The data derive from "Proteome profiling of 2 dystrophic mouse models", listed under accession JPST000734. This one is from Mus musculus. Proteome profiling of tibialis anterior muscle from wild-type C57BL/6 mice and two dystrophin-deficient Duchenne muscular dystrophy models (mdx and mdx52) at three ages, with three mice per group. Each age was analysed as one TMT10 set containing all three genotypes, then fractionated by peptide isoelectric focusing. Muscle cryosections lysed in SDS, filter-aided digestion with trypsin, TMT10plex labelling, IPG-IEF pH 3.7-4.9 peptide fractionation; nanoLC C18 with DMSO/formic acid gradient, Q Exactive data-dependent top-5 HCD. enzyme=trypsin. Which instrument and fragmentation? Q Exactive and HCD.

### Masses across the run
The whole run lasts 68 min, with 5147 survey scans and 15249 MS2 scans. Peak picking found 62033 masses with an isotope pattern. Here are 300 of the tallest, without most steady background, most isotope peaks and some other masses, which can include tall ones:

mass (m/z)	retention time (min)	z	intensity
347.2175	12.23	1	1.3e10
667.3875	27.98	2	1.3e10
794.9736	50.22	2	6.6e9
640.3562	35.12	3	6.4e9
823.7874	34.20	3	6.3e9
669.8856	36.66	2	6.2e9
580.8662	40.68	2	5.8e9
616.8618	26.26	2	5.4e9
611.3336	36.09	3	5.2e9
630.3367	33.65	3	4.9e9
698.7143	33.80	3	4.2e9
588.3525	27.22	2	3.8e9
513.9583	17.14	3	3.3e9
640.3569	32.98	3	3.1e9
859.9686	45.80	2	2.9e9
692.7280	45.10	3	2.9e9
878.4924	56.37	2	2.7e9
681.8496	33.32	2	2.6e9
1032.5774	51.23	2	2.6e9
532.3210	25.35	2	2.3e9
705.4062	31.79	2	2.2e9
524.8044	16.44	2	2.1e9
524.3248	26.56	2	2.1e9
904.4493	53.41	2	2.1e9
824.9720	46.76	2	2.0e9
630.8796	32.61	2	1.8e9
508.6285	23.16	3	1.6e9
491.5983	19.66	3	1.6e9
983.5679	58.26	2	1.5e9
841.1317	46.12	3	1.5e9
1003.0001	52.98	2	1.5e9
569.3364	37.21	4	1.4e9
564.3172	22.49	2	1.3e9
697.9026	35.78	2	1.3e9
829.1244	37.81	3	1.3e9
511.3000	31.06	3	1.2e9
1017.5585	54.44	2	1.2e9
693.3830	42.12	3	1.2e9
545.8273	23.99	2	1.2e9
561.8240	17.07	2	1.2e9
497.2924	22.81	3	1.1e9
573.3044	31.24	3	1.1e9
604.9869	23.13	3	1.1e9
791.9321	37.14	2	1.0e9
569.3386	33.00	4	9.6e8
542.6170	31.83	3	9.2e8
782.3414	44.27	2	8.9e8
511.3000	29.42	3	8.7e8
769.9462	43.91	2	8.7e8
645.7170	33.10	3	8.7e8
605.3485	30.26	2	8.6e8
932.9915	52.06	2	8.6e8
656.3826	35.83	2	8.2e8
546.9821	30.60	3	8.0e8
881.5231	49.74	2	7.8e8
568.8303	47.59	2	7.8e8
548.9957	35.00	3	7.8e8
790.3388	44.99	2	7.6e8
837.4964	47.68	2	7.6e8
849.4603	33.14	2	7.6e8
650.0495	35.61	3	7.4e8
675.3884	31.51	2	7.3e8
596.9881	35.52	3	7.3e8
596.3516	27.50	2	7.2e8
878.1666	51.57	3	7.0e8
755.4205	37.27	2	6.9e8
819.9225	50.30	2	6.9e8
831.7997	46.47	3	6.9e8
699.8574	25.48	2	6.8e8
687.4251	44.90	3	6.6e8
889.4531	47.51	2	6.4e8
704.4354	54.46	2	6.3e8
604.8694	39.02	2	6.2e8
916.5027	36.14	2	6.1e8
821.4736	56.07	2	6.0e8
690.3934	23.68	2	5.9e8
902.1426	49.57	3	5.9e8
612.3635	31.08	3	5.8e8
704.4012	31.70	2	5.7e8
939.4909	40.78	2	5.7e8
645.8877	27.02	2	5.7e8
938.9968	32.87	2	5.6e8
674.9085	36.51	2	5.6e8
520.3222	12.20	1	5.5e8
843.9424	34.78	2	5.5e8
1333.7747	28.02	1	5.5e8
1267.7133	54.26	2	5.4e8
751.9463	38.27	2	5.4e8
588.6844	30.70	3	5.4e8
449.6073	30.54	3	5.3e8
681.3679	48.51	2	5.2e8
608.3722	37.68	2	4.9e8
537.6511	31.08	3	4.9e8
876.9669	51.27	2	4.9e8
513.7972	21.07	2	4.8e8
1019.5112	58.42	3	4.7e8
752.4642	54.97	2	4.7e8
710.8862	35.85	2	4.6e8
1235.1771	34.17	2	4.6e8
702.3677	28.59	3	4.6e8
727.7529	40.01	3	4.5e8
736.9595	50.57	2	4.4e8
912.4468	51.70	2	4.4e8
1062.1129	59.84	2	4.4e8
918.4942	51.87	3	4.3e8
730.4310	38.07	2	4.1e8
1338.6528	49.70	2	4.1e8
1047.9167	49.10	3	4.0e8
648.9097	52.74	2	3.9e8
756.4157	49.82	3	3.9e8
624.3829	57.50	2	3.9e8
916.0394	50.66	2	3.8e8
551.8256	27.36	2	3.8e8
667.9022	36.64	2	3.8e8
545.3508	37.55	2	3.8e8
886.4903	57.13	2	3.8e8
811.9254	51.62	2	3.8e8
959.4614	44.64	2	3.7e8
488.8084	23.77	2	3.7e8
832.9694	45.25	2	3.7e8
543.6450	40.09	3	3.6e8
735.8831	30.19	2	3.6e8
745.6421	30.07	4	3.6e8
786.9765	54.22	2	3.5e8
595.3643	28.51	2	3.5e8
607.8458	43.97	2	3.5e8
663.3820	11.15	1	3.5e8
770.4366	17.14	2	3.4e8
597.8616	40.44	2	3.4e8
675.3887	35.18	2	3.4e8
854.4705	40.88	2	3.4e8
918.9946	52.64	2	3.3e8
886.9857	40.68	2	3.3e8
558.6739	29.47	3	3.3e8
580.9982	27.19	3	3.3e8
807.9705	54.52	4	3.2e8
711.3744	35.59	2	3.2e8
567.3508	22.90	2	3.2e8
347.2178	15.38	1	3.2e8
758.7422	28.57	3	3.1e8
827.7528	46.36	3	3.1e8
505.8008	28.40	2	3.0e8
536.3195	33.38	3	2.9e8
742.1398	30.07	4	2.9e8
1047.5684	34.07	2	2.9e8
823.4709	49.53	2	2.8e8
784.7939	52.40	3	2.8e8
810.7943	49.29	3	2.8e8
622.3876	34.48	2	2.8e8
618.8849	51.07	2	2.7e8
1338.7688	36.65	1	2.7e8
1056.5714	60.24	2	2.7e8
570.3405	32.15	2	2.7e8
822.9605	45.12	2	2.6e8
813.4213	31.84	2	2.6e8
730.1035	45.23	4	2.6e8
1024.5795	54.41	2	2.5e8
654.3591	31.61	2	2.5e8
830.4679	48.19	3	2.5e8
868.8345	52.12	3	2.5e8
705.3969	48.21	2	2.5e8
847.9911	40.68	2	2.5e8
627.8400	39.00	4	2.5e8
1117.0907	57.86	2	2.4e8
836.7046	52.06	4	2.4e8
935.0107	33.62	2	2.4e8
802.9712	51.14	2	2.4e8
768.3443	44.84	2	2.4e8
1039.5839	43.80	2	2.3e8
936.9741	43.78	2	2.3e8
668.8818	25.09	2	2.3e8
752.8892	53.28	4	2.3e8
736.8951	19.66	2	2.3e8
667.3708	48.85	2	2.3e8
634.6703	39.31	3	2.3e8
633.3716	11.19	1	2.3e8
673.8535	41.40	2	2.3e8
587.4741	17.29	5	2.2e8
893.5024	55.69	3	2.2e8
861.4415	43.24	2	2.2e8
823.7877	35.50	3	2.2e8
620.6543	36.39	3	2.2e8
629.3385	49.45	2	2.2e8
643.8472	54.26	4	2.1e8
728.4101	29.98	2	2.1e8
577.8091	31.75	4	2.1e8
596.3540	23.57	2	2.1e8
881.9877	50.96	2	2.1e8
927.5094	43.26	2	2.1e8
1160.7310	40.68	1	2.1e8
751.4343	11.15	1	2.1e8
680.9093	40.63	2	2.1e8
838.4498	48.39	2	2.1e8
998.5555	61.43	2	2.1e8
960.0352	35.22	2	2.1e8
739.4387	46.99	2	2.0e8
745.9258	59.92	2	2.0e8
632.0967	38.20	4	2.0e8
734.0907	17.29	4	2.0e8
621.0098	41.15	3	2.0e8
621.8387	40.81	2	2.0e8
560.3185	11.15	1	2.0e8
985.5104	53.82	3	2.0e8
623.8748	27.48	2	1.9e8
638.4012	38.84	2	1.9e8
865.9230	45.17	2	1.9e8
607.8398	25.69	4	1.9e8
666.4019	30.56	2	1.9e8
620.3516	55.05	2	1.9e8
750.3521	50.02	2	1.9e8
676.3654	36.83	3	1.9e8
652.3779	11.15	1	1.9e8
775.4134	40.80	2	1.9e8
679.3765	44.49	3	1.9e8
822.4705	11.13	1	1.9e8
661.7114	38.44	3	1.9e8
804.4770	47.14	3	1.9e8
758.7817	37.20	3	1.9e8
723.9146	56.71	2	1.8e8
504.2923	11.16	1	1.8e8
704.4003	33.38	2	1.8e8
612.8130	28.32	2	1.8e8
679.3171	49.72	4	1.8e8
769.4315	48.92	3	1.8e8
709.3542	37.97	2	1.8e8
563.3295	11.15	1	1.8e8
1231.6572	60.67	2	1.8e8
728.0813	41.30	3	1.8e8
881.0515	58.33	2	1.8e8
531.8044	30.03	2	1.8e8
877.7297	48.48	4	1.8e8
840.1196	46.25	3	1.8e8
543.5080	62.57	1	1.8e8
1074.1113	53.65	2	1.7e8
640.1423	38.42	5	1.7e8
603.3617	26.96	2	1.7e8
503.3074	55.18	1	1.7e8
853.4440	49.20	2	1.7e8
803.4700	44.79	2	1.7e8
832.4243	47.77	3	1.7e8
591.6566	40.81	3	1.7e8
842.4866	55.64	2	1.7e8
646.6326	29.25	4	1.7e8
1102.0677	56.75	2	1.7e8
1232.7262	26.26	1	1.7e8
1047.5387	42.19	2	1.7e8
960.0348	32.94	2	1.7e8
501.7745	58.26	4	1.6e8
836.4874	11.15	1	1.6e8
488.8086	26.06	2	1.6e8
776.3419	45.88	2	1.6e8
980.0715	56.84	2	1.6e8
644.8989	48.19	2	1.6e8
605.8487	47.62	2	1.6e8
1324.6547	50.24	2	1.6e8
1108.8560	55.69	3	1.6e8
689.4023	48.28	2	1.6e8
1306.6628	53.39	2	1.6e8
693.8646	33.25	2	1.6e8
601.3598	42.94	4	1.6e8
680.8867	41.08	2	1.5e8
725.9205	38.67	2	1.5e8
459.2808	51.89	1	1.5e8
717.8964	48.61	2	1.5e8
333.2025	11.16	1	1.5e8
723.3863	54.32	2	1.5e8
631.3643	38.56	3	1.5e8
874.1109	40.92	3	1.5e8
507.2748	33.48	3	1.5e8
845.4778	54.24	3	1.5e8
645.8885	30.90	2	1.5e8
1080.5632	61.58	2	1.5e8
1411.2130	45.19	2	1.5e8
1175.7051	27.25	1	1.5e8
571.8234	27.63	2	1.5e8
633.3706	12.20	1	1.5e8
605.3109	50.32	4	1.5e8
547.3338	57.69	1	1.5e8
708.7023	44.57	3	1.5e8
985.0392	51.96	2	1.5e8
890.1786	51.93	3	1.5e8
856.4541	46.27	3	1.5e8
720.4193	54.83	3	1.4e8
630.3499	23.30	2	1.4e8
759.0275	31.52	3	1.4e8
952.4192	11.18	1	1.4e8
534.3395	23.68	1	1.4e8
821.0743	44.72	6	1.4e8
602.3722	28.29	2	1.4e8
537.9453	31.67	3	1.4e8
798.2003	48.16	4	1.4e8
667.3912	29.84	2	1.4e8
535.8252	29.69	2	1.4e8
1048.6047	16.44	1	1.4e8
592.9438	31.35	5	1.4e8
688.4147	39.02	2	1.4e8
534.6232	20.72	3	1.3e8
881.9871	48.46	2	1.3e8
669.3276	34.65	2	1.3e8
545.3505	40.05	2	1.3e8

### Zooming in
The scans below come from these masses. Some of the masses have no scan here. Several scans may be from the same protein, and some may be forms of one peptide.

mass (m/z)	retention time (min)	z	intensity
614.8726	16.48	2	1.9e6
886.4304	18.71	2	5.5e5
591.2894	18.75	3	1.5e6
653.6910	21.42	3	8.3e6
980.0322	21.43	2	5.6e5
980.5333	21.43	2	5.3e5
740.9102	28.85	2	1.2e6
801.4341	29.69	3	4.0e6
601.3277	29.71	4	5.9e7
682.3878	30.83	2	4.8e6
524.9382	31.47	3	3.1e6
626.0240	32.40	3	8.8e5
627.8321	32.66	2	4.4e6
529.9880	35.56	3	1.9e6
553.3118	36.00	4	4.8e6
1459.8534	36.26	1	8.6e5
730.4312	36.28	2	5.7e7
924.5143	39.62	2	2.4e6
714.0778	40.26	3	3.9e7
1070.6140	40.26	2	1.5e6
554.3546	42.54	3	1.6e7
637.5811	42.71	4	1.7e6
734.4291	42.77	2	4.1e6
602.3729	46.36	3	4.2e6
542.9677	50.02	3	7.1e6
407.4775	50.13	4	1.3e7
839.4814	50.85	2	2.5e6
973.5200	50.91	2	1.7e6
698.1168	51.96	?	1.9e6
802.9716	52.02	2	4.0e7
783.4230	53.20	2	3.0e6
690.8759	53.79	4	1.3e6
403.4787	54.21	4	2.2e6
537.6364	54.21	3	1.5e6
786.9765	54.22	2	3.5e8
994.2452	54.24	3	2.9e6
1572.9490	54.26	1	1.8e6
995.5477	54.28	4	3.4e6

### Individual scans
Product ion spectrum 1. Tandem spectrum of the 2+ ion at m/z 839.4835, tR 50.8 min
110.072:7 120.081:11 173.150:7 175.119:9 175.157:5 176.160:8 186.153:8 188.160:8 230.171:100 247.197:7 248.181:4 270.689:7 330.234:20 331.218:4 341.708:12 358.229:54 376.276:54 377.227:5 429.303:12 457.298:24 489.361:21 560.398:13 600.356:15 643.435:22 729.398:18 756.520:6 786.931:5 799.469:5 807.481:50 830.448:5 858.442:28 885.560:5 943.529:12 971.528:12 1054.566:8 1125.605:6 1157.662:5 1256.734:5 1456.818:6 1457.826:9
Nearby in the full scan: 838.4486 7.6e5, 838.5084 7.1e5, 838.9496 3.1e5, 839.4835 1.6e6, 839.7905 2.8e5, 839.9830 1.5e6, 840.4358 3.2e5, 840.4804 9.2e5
First choice: (tmt)-QVE(me)EEIM(ox)ALK(tmt) [90%]
Protein: Plectin (Plec, Q9QXS1)
Matched peaks:
whole tag: 230.17
y1+: 376.28
b1+: 358.23
precursor-CH4SO++: 807.48
b5+: 858.44
b2+: 457.30
y4-CH4SO+: 643.44
y2+: 489.36
a1+: 330.23
b4+: 729.40
b3+: 600.36
y3+: 560.40
a6+: 943.53
a2+: 429.30
b6+: 971.53
b7-CH4SO+: 1054.57
b8-CH4SO+: 1125.61
y5-CH4SO+: 756.52
y9-CH4SO+: 1256.73
y8-CH4SO+: 1157.66
y6-CH4SO+: 885.56
a5+: 830.45

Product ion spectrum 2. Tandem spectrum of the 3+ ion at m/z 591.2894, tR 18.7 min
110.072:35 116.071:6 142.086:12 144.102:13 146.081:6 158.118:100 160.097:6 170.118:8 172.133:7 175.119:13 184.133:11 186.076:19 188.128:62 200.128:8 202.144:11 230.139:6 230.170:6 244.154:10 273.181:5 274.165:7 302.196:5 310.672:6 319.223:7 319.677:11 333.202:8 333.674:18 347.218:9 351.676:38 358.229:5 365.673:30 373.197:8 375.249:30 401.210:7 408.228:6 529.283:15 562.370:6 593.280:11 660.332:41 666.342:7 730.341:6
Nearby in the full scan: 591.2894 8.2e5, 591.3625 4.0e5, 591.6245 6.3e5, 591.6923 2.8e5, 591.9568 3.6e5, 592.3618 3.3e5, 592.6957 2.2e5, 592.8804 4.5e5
First choice: (tmt)-SM(ox)EHVAPDPTGTER [90%]
Protein: RB1-inducible coiled-coil protein 1 (Rb1cc1, Q9ESK9)
Matched peaks:
y6+: 660.33
Imm-H: 110.07
b4++: 365.67
b3-CH4SO+: 529.28
y1+: 175.12
b3+: 593.28
b4-CH4SO+: 666.34
b4+: 730.34
whole tag: 230.17

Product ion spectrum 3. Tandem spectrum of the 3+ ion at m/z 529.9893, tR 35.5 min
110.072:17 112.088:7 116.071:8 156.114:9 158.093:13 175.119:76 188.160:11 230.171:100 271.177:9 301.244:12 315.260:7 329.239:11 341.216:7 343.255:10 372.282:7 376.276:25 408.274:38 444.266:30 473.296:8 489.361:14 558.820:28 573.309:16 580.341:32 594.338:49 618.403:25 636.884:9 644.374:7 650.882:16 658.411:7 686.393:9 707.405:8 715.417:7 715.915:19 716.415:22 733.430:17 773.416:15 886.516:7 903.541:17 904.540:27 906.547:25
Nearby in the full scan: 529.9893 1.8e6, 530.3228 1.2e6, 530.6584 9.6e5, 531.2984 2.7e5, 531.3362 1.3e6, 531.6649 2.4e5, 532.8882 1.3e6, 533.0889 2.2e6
First choice: (tmt)-LK(tmt)DEN(deam)GALIR [90%]
Protein: Protein phosphatase 1 regulatory subunit 12B (Ppp1r12b, Q8BG95) (or a close relative)
Matched peaks:
whole tag: 230.17
y1+: 175.12
b7++: 594.34
b3++: 408.27
b6++: 558.82
b8++: 650.88
y7+: 773.42
y1-NH3+: 158.09
b1+: 343.26
y2-NH3+: 271.18
y6+: 644.37
a1+: 315.26
Imm-R-NH3: 112.09

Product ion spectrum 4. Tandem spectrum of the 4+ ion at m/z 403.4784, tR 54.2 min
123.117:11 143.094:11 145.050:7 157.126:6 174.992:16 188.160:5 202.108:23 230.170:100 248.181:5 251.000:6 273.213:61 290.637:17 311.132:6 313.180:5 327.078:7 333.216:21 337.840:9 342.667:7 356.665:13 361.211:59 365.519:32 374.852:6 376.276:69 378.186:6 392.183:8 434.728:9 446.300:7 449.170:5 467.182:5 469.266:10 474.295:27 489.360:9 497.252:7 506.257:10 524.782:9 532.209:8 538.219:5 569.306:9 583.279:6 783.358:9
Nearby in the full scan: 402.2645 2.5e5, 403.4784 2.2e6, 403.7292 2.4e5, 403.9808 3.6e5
First choice: (tmt)-MIAEAIPELK(tmt), carrying a calcium ion in place of two protons (+37.947 Da) at an undetermined site [90%]
Protein: Malate dehydrogenase, mitochondrial (Mdh2, P08249)
Matched peaks:
whole tag: 230.17
y1+: 376.28
b1+: 361.21
b2+: 474.30
a1+: 333.22
y7-H2O++: 524.78
b5+: 783.36
y8++: 569.31
y2+: 489.36
a2+: 446.30
int E(ca)AIP: 449.17

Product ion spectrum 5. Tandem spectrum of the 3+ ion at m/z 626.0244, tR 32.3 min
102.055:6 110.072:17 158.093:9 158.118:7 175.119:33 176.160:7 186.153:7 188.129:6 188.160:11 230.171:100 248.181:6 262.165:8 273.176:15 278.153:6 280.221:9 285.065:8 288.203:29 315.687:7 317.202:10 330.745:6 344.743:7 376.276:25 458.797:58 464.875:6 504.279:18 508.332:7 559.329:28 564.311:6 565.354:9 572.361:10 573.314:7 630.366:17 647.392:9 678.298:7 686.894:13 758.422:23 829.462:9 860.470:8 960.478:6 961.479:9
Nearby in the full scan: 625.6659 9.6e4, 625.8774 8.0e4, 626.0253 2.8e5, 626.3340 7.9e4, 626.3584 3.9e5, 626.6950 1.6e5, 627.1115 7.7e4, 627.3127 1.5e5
First choice: (tmt)-K(tmt)TLDVNQDSELR [99%]
Protein: Protein S100-A13 (S100a13, P97352)
Matched peaks:
whole tag: 230.17
b4++: 458.80
y1+: 175.12
y2+: 288.20
y4+: 504.28
b8++: 686.89
y1-NH3+: 158.09
b6++: 565.35
b2++: 344.74
b5++: 508.33
Imm-E: 102.06
y8+: 960.48

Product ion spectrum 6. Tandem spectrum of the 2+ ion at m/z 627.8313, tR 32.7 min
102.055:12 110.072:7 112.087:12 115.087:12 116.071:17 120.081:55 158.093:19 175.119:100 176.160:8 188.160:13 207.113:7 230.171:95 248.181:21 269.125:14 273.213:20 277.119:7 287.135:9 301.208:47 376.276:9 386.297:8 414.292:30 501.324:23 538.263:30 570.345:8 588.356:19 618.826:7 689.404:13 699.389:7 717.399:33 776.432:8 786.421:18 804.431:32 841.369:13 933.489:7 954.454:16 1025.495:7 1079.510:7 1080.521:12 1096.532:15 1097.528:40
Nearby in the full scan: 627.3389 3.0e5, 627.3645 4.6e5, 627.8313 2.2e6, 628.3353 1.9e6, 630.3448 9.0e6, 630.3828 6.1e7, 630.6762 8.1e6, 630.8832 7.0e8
First choice: (tmt)-ALSSESFER [99%]
Protein: [Pyruvate dehydrogenase (acetyl-transferring)] kinase isozyme 3, mitochondrial (Pdk3, Q922H2)
Matched peaks:
y1+: 175.12
whole tag: 230.17
Imm-F: 120.08
b1+: 301.21
b5+: 717.40
b6+: 804.43
b2+: 414.29
y4+: 538.26
b3+: 501.32
a1+: 273.21
y1-NH3+: 158.09
b4+: 588.36
b6-H2O+: 786.42
y8+: 954.45
a5+: 689.40
y7+: 841.37
Imm-R-NH3: 112.09
Imm-E: 102.06
y2-NH3+: 287.14
a2+: 386.30
b4-H2O+: 570.35
a6+: 776.43
b7-H2O+: 933.49
precursor-H2O++: 618.83
b5-H2O+: 699.39
int FE: 277.12

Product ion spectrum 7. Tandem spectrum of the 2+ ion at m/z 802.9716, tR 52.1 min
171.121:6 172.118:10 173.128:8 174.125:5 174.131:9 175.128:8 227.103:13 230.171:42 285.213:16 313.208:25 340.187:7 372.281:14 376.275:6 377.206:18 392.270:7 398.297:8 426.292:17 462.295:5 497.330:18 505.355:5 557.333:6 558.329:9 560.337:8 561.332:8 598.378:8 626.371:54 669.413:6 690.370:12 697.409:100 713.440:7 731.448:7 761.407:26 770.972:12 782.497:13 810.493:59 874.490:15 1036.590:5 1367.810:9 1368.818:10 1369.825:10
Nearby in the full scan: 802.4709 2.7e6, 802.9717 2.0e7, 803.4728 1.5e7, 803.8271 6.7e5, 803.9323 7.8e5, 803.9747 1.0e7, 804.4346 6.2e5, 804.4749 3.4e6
First choice: (tmt)-M(ox)IAEAIP(ox)ELK(tmt) [40%]
Protein: Malate dehydrogenase, mitochondrial (Mdh2, P08249), if the peptide is right
Matched peaks:
b5-CH4SO+: 697.41
b6-CH4SO+: 810.49
b4-CH4SO+: 626.37
whole tag: 230.17
b5+: 761.41
b3-CH4SO+: 497.33
b1+: 377.21
b2-CH4SO+: 426.29
b6+: 874.49
b4+: 690.37
precursor-CH4SO++: 770.97
y8++: 558.33
b3+: 561.33
y4-H2O+: 713.44
y4+: 731.45
y1+: 376.28
a2+: 462.30

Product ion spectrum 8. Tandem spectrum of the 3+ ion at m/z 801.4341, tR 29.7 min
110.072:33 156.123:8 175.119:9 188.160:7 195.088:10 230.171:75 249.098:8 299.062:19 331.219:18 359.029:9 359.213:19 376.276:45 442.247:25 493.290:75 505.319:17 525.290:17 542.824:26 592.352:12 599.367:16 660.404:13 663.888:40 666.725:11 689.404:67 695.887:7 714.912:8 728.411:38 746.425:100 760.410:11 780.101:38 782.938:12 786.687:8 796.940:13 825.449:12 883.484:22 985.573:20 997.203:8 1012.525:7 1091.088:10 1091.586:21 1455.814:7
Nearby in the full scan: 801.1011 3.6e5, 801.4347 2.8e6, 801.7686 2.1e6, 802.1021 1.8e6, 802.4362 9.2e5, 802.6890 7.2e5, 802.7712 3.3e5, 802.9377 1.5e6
First choice: (tmt)-EM(ox)AK(tmt)DVIEEHGPSEK(tmt) [99%]
Protein: RNA-binding protein FXR1 (Fxr1, Q61584)
Matched peaks:
y5+: 746.43
whole tag: 230.17
y4+: 689.40
y1+: 376.28
y5-H2O+: 728.41
precursor-CH4SO+++: 780.10
Imm-H: 110.07
y6++: 442.25
y6+: 883.48
b5-CH4SO+: 985.57
b1+: 359.21
a1+: 331.22
b5++: 525.29
y2+: 505.32
y3+: 592.35
b9++: 760.41
int HG: 195.09
b8++: 695.89
b9-CH4SO+: 1455.81
y7+: 1012.53

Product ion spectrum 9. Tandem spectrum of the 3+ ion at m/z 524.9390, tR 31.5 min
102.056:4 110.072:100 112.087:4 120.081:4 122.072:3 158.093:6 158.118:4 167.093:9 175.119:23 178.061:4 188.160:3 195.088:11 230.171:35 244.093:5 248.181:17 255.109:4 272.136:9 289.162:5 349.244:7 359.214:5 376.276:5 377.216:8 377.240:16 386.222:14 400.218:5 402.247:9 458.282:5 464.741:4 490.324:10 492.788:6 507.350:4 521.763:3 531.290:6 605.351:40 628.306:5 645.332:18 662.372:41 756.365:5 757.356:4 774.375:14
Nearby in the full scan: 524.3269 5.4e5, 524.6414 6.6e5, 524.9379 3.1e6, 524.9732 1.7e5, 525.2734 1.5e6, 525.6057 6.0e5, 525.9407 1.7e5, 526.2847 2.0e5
First choice: (tmt)-FLN(deam)GHENEINR [99%]
Protein: Xin actin-binding repeat-containing protein 2 (Xirp2, Q4U4S6)
Matched peaks:
Imm-H: 110.07
b4+: 662.37
b3+: 605.35
whole tag: 230.17
y1+: 175.12
y5+: 645.33
b1+: 377.24
y6+: 774.38
int GH: 195.09
b2+: 490.32
y3+: 402.25
y2-NH3+: 272.14
int GH-CO: 167.09
a1+: 349.24
y4+: 531.29
y1-NH3+: 158.09
int EN: 244.09
b5++: 400.22
y2+: 289.16
y5-NH3+: 628.31
y6-H2O+: 756.37
Imm-E: 102.06
b6++: 464.74
Imm-F: 120.08
Imm-R-NH3: 112.09
y6-NH3+: 757.36
b7++: 521.76

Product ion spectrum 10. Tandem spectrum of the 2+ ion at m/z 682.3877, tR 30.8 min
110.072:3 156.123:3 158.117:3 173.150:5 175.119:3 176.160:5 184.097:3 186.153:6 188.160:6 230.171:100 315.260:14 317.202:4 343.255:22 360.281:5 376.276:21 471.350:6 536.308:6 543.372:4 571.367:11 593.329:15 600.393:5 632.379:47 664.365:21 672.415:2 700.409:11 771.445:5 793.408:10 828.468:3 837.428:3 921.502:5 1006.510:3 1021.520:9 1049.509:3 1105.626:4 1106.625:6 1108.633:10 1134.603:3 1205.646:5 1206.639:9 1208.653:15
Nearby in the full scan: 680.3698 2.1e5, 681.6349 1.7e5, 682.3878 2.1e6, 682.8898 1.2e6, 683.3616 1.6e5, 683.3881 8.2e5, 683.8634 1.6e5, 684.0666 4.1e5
First choice: (tmt)-LK(succ)EAGC(cam)K(tmt) [90%]
Protein: C->U-editing enzyme APOBEC-2 (Apobec2, Q9WV35)
Matched peaks:
whole tag: 230.17
b1+: 343.26
y1+: 376.28
y4+: 664.37
y3+: 593.33
a1+: 315.26
b3+: 700.41
b2+: 571.37
y5+: 793.41
y6+: 1021.52
y2+: 536.31
b4+: 771.45
a2+: 543.37
b5+: 828.47
a3+: 672.42

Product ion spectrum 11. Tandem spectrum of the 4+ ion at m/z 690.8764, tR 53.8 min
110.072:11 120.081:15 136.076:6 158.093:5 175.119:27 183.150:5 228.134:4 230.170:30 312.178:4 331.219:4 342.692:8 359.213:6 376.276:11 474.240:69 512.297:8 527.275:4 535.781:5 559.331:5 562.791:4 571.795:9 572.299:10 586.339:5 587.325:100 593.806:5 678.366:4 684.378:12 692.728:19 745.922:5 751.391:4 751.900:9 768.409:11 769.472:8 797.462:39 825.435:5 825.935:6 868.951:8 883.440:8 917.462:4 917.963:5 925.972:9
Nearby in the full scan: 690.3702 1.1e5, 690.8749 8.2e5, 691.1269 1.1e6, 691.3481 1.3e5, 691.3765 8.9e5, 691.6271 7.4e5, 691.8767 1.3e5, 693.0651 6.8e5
First choice: (tmt)-EDLPIINSFFK(tmt)DDQQSLHR [99%]
Protein: Transport and Golgi organization protein 1 homolog (Mia3, Q8BI84)
Matched peaks:
b3+: 587.33
b2+: 474.24
b5+: 797.46
whole tag: 230.17
y1+: 175.12
Imm-F: 120.08
b4+: 684.38
y6+: 768.41
Imm-H: 110.07
y13++: 925.97
y10++: 751.90
y12++: 868.95
y4+: 512.30
y7+: 883.44
a5+: 769.47
b1+: 359.21
y11++ isotope: 825.94
y13-NH3++ isotope: 917.96
y11++: 825.44
a3+: 559.33
y1-NH3+: 158.09
int IN: 228.13
y9++: 678.37
a1+: 331.22
y13-NH3++: 917.46
y2+: 312.18
y6-NH3+: 751.39

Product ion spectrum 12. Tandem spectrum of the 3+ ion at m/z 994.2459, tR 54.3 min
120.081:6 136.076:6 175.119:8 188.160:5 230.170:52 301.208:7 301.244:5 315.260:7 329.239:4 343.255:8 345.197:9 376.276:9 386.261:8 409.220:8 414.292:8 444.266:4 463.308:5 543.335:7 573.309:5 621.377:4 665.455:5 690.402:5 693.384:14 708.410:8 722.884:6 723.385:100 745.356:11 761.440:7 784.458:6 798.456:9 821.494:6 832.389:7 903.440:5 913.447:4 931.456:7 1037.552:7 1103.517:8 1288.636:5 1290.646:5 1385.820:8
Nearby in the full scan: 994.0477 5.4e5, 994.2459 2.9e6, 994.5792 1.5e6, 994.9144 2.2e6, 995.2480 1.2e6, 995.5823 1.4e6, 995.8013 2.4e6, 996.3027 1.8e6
First choice: (tmt)-DVEGDSVPK(tmt)PLPPALSVISSASK(tmt) [99%]
Protein: HEAT repeat-containing protein 5A (Heatr5a, Q5PRF0)
Matched peaks:
whole tag: 230.17
b9++: 693.38
b5+: 745.36
b11++: 798.46
b1+: 345.20
y1+: 376.28
y5+: 708.41
y12+: 1385.82
b6+: 832.39
b7+: 931.46
y6+: 821.49
y2+: 463.31
y5-H2O+: 690.40
b3+: 573.31
int PK(tmt)PL: 665.46
b7-H2O+: 913.45
y4+: 621.38
b2+: 444.27

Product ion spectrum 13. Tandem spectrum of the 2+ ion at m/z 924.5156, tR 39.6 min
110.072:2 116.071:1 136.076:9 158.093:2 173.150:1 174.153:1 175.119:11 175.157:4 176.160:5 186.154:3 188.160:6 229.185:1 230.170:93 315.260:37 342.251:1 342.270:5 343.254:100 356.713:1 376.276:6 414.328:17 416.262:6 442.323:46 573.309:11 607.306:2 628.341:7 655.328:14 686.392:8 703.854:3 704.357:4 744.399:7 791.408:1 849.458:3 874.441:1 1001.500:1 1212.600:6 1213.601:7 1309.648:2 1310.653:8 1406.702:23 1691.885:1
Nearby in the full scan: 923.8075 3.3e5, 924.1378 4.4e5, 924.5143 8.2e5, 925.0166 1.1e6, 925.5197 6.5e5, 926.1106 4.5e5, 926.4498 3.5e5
First choice: (tmt)-LVPPPNQEAQEAVAR [99%]
Protein: Plectin (Plec, Q9QXS1)
Matched peaks:
b1+: 343.25
whole tag: 230.17
b2+: 442.32
a1+: 315.26
y13+: 1406.70
a2+: 414.33
y12++: 655.33
y1+: 175.12
y11+ isotope: 1213.60
y7+: 744.40
y4+: 416.26
y11+: 1212.60
y13++ isotope: 704.36
y13++: 703.85
y12+: 1309.65
y1-NH3+: 158.09
y9+: 1001.50

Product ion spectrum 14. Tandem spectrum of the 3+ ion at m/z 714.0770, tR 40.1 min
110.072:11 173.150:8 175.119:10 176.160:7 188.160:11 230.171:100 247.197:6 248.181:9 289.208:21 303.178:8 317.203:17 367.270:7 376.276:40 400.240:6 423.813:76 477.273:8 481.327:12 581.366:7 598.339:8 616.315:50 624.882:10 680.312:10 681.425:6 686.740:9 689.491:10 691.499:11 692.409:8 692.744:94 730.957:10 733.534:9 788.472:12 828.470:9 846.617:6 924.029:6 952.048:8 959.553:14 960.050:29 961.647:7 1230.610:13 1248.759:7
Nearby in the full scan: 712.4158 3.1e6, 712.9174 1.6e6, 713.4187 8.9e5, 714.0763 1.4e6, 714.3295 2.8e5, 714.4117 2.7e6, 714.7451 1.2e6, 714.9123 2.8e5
First choice: (tmt)-SM(ox)TDVLSAEDIK(tmt)K(tmt) [99%]
Protein: Parvalbumin alpha (Pvalb, P32848)
Matched peaks:
whole tag: 230.17
precursor-CH4SO+++: 692.74
y3++: 423.81
b4-CH4SO+: 616.32
y1+: 376.28
a1+: 289.21
b1+: 317.20
b10-CH4SO+: 1230.61
y4++: 481.33
y10++: 788.47
y7++: 624.88
y9++: 730.96
b4+: 680.31
y2+: 733.53
b6-CH4SO+: 828.47
y6++: 581.37
y7+: 1248.76
y2++: 367.27
y4+: 961.65
y8++: 681.43
b2-CH4SO+: 400.24
y3+: 846.62

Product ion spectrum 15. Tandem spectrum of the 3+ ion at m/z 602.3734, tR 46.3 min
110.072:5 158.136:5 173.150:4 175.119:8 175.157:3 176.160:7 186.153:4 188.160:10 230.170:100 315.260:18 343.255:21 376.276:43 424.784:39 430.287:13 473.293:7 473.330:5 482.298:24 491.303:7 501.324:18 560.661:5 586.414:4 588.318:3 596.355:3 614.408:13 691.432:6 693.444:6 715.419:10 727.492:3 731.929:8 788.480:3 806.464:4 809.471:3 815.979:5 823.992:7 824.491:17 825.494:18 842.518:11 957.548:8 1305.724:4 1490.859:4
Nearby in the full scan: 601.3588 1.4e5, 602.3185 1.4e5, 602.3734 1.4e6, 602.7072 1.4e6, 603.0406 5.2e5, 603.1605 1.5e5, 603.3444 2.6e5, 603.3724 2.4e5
First choice: (tmt)-ISALLDDK(tmt)DK(tmt) [99%]
Protein: Protein phosphatase 1 regulatory subunit 12B (Ppp1r12b, Q8BG95)
Matched peaks:
whole tag: 230.17
y1+: 376.28
y3++: 424.78
y4++: 482.30
b1+: 343.26
a1+: 315.26
b3+: 501.32
b4+: 614.41
b2+: 430.29
b6+: 842.52
b9++: 715.42
y9++: 731.93
b7+: 957.55
y2-H2O+: 473.29
y2+: 491.30
a3+: 473.33
a4+: 586.41
b5+: 727.49
y6++: 596.36
int DDK(tmt): 588.32

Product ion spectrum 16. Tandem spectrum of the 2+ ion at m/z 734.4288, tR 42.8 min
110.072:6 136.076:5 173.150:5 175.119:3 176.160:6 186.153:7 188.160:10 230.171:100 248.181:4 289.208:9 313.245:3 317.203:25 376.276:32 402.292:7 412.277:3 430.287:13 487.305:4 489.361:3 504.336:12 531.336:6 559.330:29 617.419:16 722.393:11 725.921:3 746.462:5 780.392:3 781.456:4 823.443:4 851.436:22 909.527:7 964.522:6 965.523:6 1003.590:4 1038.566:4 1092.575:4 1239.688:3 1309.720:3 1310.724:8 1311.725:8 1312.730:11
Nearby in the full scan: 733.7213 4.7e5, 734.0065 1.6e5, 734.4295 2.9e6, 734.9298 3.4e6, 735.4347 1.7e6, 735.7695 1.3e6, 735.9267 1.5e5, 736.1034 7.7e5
First choice: (tmt)-SLEYELQK(tmt) [99%]
Protein: Nesprin-1 (Syne1, Q6ZWR6)
Matched peaks:
whole tag: 230.17
y1+: 376.28
b3+: 559.33
b1+: 317.20
b5+: 851.44
y3+: 617.42
b2+: 430.29
y2+: 504.34
b4+: 722.39
a1+: 289.21
y5+: 909.53
a2+: 402.29
b6+ isotope: 965.52
a3+: 531.34
b6+: 964.52
y4+: 746.46
Imm-Y: 136.08
a5+: 823.44
b7+: 1092.58
y6+: 1038.57
y2-NH3+: 487.31
b2-H2O+: 412.28
precursor-NH3++: 725.92

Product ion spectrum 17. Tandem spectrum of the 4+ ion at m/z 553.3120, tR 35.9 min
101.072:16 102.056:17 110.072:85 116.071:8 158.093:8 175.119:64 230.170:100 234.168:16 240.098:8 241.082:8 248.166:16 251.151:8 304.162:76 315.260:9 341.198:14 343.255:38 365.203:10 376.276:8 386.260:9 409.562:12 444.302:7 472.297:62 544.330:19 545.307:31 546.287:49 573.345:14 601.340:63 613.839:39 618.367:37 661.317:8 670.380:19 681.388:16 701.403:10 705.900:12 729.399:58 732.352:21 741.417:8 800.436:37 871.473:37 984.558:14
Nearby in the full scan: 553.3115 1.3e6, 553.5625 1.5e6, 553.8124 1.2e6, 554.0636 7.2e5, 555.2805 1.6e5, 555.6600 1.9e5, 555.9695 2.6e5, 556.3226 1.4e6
First choice: (tmt)-LEEQAALHK(tmt)ADIEER [99%]
Protein: Plectin (Plec, Q9QXS1)
Matched peaks:
whole tag: 230.17
Imm-H: 110.07
y2+: 304.16
y1+: 175.12
b3+: 601.34
b2+: 472.30
b4+: 729.40
y4+: 546.29
y8++: 613.84
b1+: 343.26
b5+: 800.44
b6+: 871.47
y7++: 545.31
y6+: 732.35
y9++: 670.38
int K(tmt)AD: 544.33
Imm-E: 102.06
int HK(tmt)AD: 681.39
Imm-Q: 101.07
a3+: 573.35
b7+: 984.56
y8+++: 409.56
y10++: 705.90
a4+: 701.40
a1+: 315.26
y1-NH3+: 158.09
int LH: 251.15
y11++: 741.42
y5+: 661.32
a2+: 444.30

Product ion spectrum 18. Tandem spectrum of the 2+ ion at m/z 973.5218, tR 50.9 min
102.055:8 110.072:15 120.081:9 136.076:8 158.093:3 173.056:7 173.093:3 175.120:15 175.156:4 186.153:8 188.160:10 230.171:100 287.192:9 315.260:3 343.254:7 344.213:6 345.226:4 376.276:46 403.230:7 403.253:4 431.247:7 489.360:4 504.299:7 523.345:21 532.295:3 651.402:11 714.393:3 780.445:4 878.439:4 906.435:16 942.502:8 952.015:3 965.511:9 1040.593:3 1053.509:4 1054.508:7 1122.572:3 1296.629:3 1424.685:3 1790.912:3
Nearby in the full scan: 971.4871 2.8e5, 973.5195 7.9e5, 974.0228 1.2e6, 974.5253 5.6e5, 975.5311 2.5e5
First choice: (tmt)-GGSTTGSQ(deam)FLEQFK(tmt) [95%]
Protein: Ubiquitin-associated protein 2-like (Ubap2l, Q80X50)
Matched peaks:
whole tag: 230.17
y1+: 376.28
y2+: 523.35
b8+: 906.44
y3+: 651.40
b1+: 287.19
Imm-F: 120.08
Imm-E: 102.06
a4+: 504.30
b3+: 431.25
b2+: 344.21
b9+: 1053.51
y4+: 780.45
a8+: 878.44
a3+: 403.25
b4+: 532.30
y6+: 1040.59

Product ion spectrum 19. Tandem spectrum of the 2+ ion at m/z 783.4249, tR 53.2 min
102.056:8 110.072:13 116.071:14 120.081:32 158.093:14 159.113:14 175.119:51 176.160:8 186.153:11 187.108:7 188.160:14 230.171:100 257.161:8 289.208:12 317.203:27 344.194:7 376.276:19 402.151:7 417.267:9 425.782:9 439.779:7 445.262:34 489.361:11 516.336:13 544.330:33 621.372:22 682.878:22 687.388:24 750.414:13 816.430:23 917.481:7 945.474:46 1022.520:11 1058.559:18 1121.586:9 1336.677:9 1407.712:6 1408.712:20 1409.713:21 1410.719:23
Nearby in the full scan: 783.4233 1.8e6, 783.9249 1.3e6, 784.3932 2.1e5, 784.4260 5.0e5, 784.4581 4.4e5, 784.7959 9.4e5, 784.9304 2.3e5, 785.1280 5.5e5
First choice: (tmt)-SQVE(me)EELFSVR [80%]; alternatively (tmt)-SQVEE(me)ELFSVR [10%]
Protein: Plectin (Plec, Q9QXS1)
Matched peaks for the first candidate:
whole tag: 230.17
y1+: 175.12
b6+: 945.47
b2+: 445.26
b3+: 544.33
Imm-F: 120.08
b1+: 317.20
b4+: 687.39
b5+: 816.43
y5+: 621.37
b7+: 1058.56
int SV-CO: 159.11
y1-NH3+: 158.09
a3+: 516.34
y6+: 750.41
a1+: 289.21
y8+: 1022.52
a2+: 417.27
y9+: 1121.59
y2-NH3+: 257.16
Imm-E: 102.06
y3-NH3+: 344.19
int SV: 187.11
a6+: 917.48
int E(me)EE: 402.15

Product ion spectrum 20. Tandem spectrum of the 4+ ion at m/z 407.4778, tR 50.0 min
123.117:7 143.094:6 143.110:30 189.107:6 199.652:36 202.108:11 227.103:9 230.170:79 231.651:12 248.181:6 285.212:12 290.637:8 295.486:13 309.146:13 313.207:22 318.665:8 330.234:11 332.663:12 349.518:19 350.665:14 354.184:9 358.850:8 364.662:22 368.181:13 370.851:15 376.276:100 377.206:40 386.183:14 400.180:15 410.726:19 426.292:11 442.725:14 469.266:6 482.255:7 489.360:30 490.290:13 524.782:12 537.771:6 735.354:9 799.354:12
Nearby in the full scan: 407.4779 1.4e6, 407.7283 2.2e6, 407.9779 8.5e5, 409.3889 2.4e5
Compared with scan 4, the neutral mass is about 16.00 Da heavier. The peaks in common include that scan's y1+ and y2+. Moved by the same mass: scan 4's b1+ to 377.21, b2+ to 490.29, b5+ to 799.35.
First choice: (tmt)-M(ox)IAEAIPELK(tmt) with a calcium ion in place of two protons (+37.947 Da); the site is not settled [90%]
Protein: Malate dehydrogenase, mitochondrial (Mdh2, P08249)
Matched peaks:
y1+: 376.28
whole tag: 230.17
b1+: 377.21
y2+: 489.36
b2+: 490.29
b5+: 799.35
y7-H2O++: 524.78
b2-CH4SO+: 426.29
b5-CH4SO+: 735.35

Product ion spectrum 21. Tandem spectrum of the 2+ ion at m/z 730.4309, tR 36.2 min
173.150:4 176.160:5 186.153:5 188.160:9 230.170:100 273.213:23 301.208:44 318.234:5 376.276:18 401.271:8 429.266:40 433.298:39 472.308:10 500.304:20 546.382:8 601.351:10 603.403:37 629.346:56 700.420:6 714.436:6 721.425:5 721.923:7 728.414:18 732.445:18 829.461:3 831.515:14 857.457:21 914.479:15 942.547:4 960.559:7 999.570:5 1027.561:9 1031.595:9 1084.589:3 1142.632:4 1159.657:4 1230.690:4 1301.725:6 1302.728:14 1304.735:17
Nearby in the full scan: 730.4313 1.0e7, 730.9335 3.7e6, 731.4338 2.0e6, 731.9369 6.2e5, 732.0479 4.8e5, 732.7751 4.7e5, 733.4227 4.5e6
First choice: (tmt)-AQAEVEGLGK(tmt) [99%]
Protein: Plectin (Plec, Q9QXS1)
Matched peaks:
whole tag: 230.17
b4+: 629.35
b1+: 301.21
b2+: 429.27
y2+: 433.30
y4+: 603.40
a1+: 273.21
b6+: 857.46
b3+: 500.30
y5+: 732.45
y1+: 376.28
b5+: 728.41
b7+: 914.48
y6+: 831.52
a3+: 472.31
a4+: 601.35
y8+: 1031.60
b8+: 1027.56
y3+: 546.38
a2+: 401.27
precursor-NH3++: 721.92
y7+: 960.56
a5+: 700.42
y5-H2O+: 714.44
precursor-H2O++: 721.43
a8+: 999.57
y7-H2O+: 942.55
y9+: 1159.66
y9-NH3+: 1142.63
a6+: 829.46
b9+: 1084.59

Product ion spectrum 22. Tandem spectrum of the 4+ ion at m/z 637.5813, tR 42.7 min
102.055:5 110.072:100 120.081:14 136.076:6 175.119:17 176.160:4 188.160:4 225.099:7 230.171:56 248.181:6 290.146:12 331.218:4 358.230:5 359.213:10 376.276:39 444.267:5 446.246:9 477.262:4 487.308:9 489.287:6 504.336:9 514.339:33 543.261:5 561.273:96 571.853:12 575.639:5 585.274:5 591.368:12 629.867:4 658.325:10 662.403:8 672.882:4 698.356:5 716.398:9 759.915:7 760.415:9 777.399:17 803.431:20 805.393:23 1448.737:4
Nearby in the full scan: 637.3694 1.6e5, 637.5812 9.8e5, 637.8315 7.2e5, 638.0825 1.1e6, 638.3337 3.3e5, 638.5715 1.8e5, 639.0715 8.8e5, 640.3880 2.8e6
First choice: (tmt)-ESDPFHSSSSDDFFK(tmt)K(tmt) [99%]
Protein: Epidermal growth factor receptor substrate 15-like 1 (Eps15l1, Q60902)
Matched peaks:
Imm-H: 110.07
b3+: 561.27
whole tag: 230.17
y1+: 376.28
y4++: 514.34
b5+: 805.39
y10++: 803.43
a5+: 777.40
Imm-F: 120.08
y5++: 571.85
b4+: 658.33
b1+: 359.21
y9++ isotope: 760.42
b2+: 446.25
y8++: 716.40
y9++: 759.92
int HS: 225.10
b3-H2O+: 543.26
Imm-E: 102.06
a1+: 331.22
y7++: 672.88

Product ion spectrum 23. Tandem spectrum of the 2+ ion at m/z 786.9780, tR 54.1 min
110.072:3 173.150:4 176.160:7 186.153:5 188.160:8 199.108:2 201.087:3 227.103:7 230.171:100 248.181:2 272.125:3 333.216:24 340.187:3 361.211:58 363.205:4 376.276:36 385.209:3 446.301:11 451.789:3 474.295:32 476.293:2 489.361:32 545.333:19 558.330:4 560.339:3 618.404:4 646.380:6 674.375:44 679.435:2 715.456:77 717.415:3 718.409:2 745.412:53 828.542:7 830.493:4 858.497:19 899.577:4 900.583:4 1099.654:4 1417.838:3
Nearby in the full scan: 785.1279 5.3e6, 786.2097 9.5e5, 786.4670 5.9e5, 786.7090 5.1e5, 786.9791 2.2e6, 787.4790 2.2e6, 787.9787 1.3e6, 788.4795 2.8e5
Against scan 4, this peptide measures about 37.94 Da lighter. Recurring here: that scan's b1+, b2+, y1+ and y2+. Shifted by that mass: that scan's b5+ to 745.41.
First choice: (tmt)-MIAEAIPELK(tmt) [99%]
Protein: Malate dehydrogenase, mitochondrial (Mdh2, P08249)
Matched peaks:
whole tag: 230.17
y4+: 715.46
b1+: 361.21
b5+: 745.41
b4+: 674.38
y1+: 376.28
y2+: 489.36
b2+: 474.30
a1+: 333.22
b3+: 545.33
b6+: 858.50
a2+: 446.30
int PE: 227.10
y5+: 828.54
a4+: 646.38
y3+: 618.40
y6+: 899.58
y8+: 1099.65
int AE: 201.09
int IPE: 340.19
int AEA: 272.13
int IAEA: 385.21
a5+: 717.42
int PE-CO: 199.11

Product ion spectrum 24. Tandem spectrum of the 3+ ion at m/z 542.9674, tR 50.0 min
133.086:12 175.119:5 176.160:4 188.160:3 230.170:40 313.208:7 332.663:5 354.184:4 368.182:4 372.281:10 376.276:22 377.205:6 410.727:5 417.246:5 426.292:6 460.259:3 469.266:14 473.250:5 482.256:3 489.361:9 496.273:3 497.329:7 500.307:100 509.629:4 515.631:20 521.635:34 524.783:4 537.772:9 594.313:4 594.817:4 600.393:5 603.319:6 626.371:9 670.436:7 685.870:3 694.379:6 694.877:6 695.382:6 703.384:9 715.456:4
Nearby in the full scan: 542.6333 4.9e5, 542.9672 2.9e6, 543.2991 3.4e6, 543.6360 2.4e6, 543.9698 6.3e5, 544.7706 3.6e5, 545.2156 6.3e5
First choice: not identified

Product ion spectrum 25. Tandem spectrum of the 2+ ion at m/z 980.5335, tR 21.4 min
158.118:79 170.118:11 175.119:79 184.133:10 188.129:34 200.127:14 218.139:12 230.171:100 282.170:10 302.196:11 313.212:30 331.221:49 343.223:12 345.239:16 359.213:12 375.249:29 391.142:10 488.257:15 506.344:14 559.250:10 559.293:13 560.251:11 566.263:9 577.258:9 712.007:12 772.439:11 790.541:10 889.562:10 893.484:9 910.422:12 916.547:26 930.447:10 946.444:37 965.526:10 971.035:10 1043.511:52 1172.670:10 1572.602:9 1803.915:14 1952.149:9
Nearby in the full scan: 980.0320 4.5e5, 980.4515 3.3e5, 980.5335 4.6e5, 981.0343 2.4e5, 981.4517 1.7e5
First choice: (tmt)-EEAK(tmt)PASPSSVQDR via the M+1 peak [85%]
Protein: Transport and Golgi organization protein 1 homolog (Mia3, Q8BI84)
Matched peaks:
whole tag: 230.17
y1+: 175.12
y10+: 1043.51
a1+: 331.22
b4+: 916.55
b2+: 488.26
b3+: 559.29
b1+: 359.21
precursor-H2O++: 971.04

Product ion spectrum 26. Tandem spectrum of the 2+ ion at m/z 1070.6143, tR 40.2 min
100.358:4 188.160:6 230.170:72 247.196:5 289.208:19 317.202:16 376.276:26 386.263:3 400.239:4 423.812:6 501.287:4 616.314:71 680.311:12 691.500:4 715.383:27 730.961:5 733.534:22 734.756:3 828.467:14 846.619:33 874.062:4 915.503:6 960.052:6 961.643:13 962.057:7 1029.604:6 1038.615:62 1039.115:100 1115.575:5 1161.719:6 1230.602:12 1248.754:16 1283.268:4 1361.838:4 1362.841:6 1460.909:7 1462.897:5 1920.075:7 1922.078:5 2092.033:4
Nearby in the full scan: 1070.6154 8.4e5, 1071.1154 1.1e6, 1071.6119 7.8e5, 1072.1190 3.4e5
Same neutral mass as scan 14, in a different charge state and at about the same time. Shared peaks include scan 14's b1+, b4+, y1+, y2+, y3+, y4+, y7+ and y9++.
First choice: (tmt)-SM(ox)TDVLSAEDIK(tmt)K(tmt) [99%]
Protein: Parvalbumin alpha (Pvalb, P32848)
Matched peaks:
precursor-CH4SO++ isotope: 1039.12
whole tag: 230.17
b4-CH4SO+: 616.31
precursor-CH4SO++: 1038.62
y3+: 846.62
b5-CH4SO+: 715.38
y1+: 376.28
y2+: 733.53
a1+: 289.21
b1+: 317.20
y7+: 1248.75
b6-CH4SO+: 828.47
y4+: 961.64
b10-CH4SO+: 1230.60
b4+: 680.31
y9+: 1460.91
y8+ isotope: 1362.84
y6+: 1161.72
b7-CH4SO+: 915.50
y9++: 730.96
b9-CH4SO+: 1115.58
b3-CH4SO+: 501.29
y8+: 1361.84
b2-CH4SO+: 400.24

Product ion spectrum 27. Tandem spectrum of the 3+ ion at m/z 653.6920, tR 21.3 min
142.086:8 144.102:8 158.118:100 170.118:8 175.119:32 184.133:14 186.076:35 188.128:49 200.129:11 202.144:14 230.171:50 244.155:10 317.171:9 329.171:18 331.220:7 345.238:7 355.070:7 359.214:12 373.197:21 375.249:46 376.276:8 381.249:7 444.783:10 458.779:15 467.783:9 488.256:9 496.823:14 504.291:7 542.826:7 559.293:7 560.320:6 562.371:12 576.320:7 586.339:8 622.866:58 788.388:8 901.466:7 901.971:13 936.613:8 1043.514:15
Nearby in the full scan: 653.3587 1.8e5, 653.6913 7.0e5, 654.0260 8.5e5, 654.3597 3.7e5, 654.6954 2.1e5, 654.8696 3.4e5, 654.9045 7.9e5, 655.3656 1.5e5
First choice: (tmt)-EEAK(tmt)PASPSSVQDR [99%]
Protein: Transport and Golgi organization protein 1 homolog (Mia3, Q8BI84)
Matched peaks:
whole tag: 230.17
y1+: 175.12
b4++: 458.78
y10+: 1043.51
b1+: 359.21
b2+: 488.26
b7++: 586.34
y7+: 788.39
b3+: 559.29
a1+: 331.22
b6++: 542.83

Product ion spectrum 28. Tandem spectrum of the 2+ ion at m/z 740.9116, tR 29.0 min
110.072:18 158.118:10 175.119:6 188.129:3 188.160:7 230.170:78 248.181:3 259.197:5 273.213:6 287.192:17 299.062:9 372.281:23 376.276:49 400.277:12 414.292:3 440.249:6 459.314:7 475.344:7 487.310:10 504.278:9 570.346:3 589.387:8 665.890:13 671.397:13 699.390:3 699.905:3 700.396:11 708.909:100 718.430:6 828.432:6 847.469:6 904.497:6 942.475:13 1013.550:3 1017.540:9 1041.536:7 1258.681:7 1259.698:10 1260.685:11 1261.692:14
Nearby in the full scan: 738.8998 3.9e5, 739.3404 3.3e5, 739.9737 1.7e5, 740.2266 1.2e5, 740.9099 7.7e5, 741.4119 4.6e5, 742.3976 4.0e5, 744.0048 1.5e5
First choice: (tmt)-GISM(ox)EENVK(tmt) [99%]
Protein: Xin actin-binding repeat-containing protein 2 (Xirp2, Q4U4S6)
Matched peaks:
precursor-CH4SO++: 708.91
whole tag: 230.17
y1+: 376.28
a2+: 372.28
b1+: 287.19
b7-CH4SO+: 942.48
b2+: 400.28
b3+: 487.31
y7-CH4SO+: 1017.54
y3+: 589.39
b8-CH4SO+: 1041.54
a3+: 459.31
y2+: 475.34
y4+: 718.43
b6-CH4SO+: 828.43
y5+: 847.47
a1+: 259.20
b5-CH4SO+: 699.39
b4-CH4SO+: 570.35

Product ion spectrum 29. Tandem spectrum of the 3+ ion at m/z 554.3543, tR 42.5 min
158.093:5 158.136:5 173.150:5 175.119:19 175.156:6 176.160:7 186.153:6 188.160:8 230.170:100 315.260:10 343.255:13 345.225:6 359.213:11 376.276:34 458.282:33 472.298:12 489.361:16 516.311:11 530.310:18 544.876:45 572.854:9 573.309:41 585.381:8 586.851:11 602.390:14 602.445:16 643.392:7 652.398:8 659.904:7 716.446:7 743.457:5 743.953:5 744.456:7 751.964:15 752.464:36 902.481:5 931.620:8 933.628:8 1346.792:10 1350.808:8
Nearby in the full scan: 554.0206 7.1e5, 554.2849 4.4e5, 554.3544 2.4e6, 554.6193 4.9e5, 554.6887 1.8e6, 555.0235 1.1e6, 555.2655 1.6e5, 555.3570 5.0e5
First choice: (tmt)-LDDK(tmt)ELLK(tmt) [98%]
Protein: Rab3 GTPase-activating protein non-catalytic subunit (Rab3gap2, Q8BMG7)
Matched peaks:
whole tag: 230.17
y5++: 544.88
b3+: 573.31
y1+: 376.28
b2+: 458.28
b5++: 530.31
y2+: 489.36
y3+: 602.45
y6++: 602.39
b1+: 343.26
b6++: 586.85
a1+: 315.26
b7++: 643.39
y7++: 659.90

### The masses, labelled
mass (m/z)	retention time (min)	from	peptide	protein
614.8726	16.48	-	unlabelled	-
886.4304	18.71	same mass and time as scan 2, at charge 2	(tmt)-SM(ox)EHVAPDPTGTER	Rb1cc1
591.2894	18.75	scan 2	(tmt)-SM(ox)EHVAPDPTGTER	Rb1cc1
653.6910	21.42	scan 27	(tmt)-EEAK(tmt)PASPSSVQDR	Mia3
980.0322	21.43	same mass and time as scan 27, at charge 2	(tmt)-EEAK(tmt)PASPSSVQDR	Mia3
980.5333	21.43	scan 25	(tmt)-EEAK(tmt)PASPSSVQDR via the M+1 peak	Mia3
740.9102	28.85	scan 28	(tmt)-GISM(ox)EENVK(tmt)	Xirp2
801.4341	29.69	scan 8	(tmt)-EM(ox)AK(tmt)DVIEEHGPSEK(tmt)	Fxr1
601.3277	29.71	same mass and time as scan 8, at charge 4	(tmt)-EM(ox)AK(tmt)DVIEEHGPSEK(tmt)	Fxr1
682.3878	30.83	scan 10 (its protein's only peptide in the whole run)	(tmt)-LK(succ)EAGC(cam)K(tmt)	Apobec2 (rests on one peptide)
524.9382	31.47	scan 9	(tmt)-FLN(deam)GHENEINR	Xirp2
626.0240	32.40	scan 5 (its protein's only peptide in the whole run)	(tmt)-K(tmt)TLDVNQDSELR	S100a13 (rests on one peptide)
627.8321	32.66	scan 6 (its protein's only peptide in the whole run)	(tmt)-ALSSESFER	Pdk3 (rests on one peptide)
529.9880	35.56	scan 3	(tmt)-LK(tmt)DEN(deam)GALIR	Ppp1r12b (or a close relative)
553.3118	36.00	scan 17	(tmt)-LEEQAALHK(tmt)ADIEER	Plec
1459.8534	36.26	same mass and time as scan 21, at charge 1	(tmt)-AQAEVEGLGK(tmt)	Plec
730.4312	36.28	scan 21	(tmt)-AQAEVEGLGK(tmt)	Plec
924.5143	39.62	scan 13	(tmt)-LVPPPNQEAQEAVAR	Plec
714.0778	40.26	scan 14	(tmt)-SM(ox)TDVLSAEDIK(tmt)K(tmt)	Pvalb
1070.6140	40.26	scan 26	(tmt)-SM(ox)TDVLSAEDIK(tmt)K(tmt)	Pvalb
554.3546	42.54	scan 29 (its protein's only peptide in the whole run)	(tmt)-LDDK(tmt)ELLK(tmt)	Rab3gap2 (rests on one peptide)
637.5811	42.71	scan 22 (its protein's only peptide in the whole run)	(tmt)-ESDPFHSSSSDDFFK(tmt)K(tmt)	Eps15l1 (rests on one peptide)
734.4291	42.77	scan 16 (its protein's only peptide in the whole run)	(tmt)-SLEYELQK(tmt)	Syne1 (rests on one peptide)
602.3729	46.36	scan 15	(tmt)-ISALLDDK(tmt)DK(tmt)	Ppp1r12b
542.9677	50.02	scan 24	unlabelled	-
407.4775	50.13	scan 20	(tmt)-M(ox)IAEAIPELK(tmt), carrying a calcium ion in place of two protons (+37.947 Da) at an undetermined site	Mdh2
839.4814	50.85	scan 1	(tmt)-QVE(me)EEIM(ox)ALK(tmt)	Plec
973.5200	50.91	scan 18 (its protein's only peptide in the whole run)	(tmt)-GGSTTGSQ(deam)FLEQFK(tmt)	Ubap2l (rests on one peptide)
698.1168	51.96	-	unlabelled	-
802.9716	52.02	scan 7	(tmt)-M(ox)IAEAIP(ox)ELK(tmt) (only a guess)	Mdh2, if the peptide is right
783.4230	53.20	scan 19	(tmt)-SQVE(me)EELFSVR (site uncertain)	Plec
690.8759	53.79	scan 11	(tmt)-EDLPIINSFFK(tmt)DDQQSLHR	Mia3
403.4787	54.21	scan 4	(tmt)-MIAEAIPELK(tmt) with a calcium ion in place of two protons (+37.947 Da) (unlocalised)	Mdh2
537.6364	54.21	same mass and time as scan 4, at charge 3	(tmt)-MIAEAIPELK(tmt) with a calcium ion in place of two protons (+37.947 Da); the site is not settled	Mdh2
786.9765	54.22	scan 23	(tmt)-MIAEAIPELK(tmt)	Mdh2
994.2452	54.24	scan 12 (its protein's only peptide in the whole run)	(tmt)-DVEGDSVPK(tmt)PLPPALSVISSASK(tmt)	Heatr5a (rests on one peptide)
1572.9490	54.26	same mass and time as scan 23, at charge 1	(tmt)-MIAEAIPELK(tmt)	Mdh2
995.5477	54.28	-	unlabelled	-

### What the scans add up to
- Scans 1, 13, 17, 19 and 21: 5 peptides of Plectin (Plec, Q9QXS1). These scans cover residues 1002-1016, 1174-1183, 2025-2039, 2067-2076 and 2369-2379 of its 4691 residues.
- Scans 3 and 15: 2 peptides of Protein phosphatase 1 regulatory subunit 12B (Ppp1r12b, Q8BG95). These scans cover residues 476-485 and 960-969 of its 976 residues. 1 of the peptides could also come from a close relative.
- Scans 9 and 28: 2 peptides of Xin actin-binding repeat-containing protein 2 (Xirp2, Q4U4S6). These scans cover residues 565-573 and 3064-3074 of its 3784 residues.
- Scans 11, 25 and 27: 2 peptides of Transport and Golgi organization protein 1 homolog (Mia3, Q8BI84). These scans cover residues 901-919 and 1909-1922 of its 1930 residues.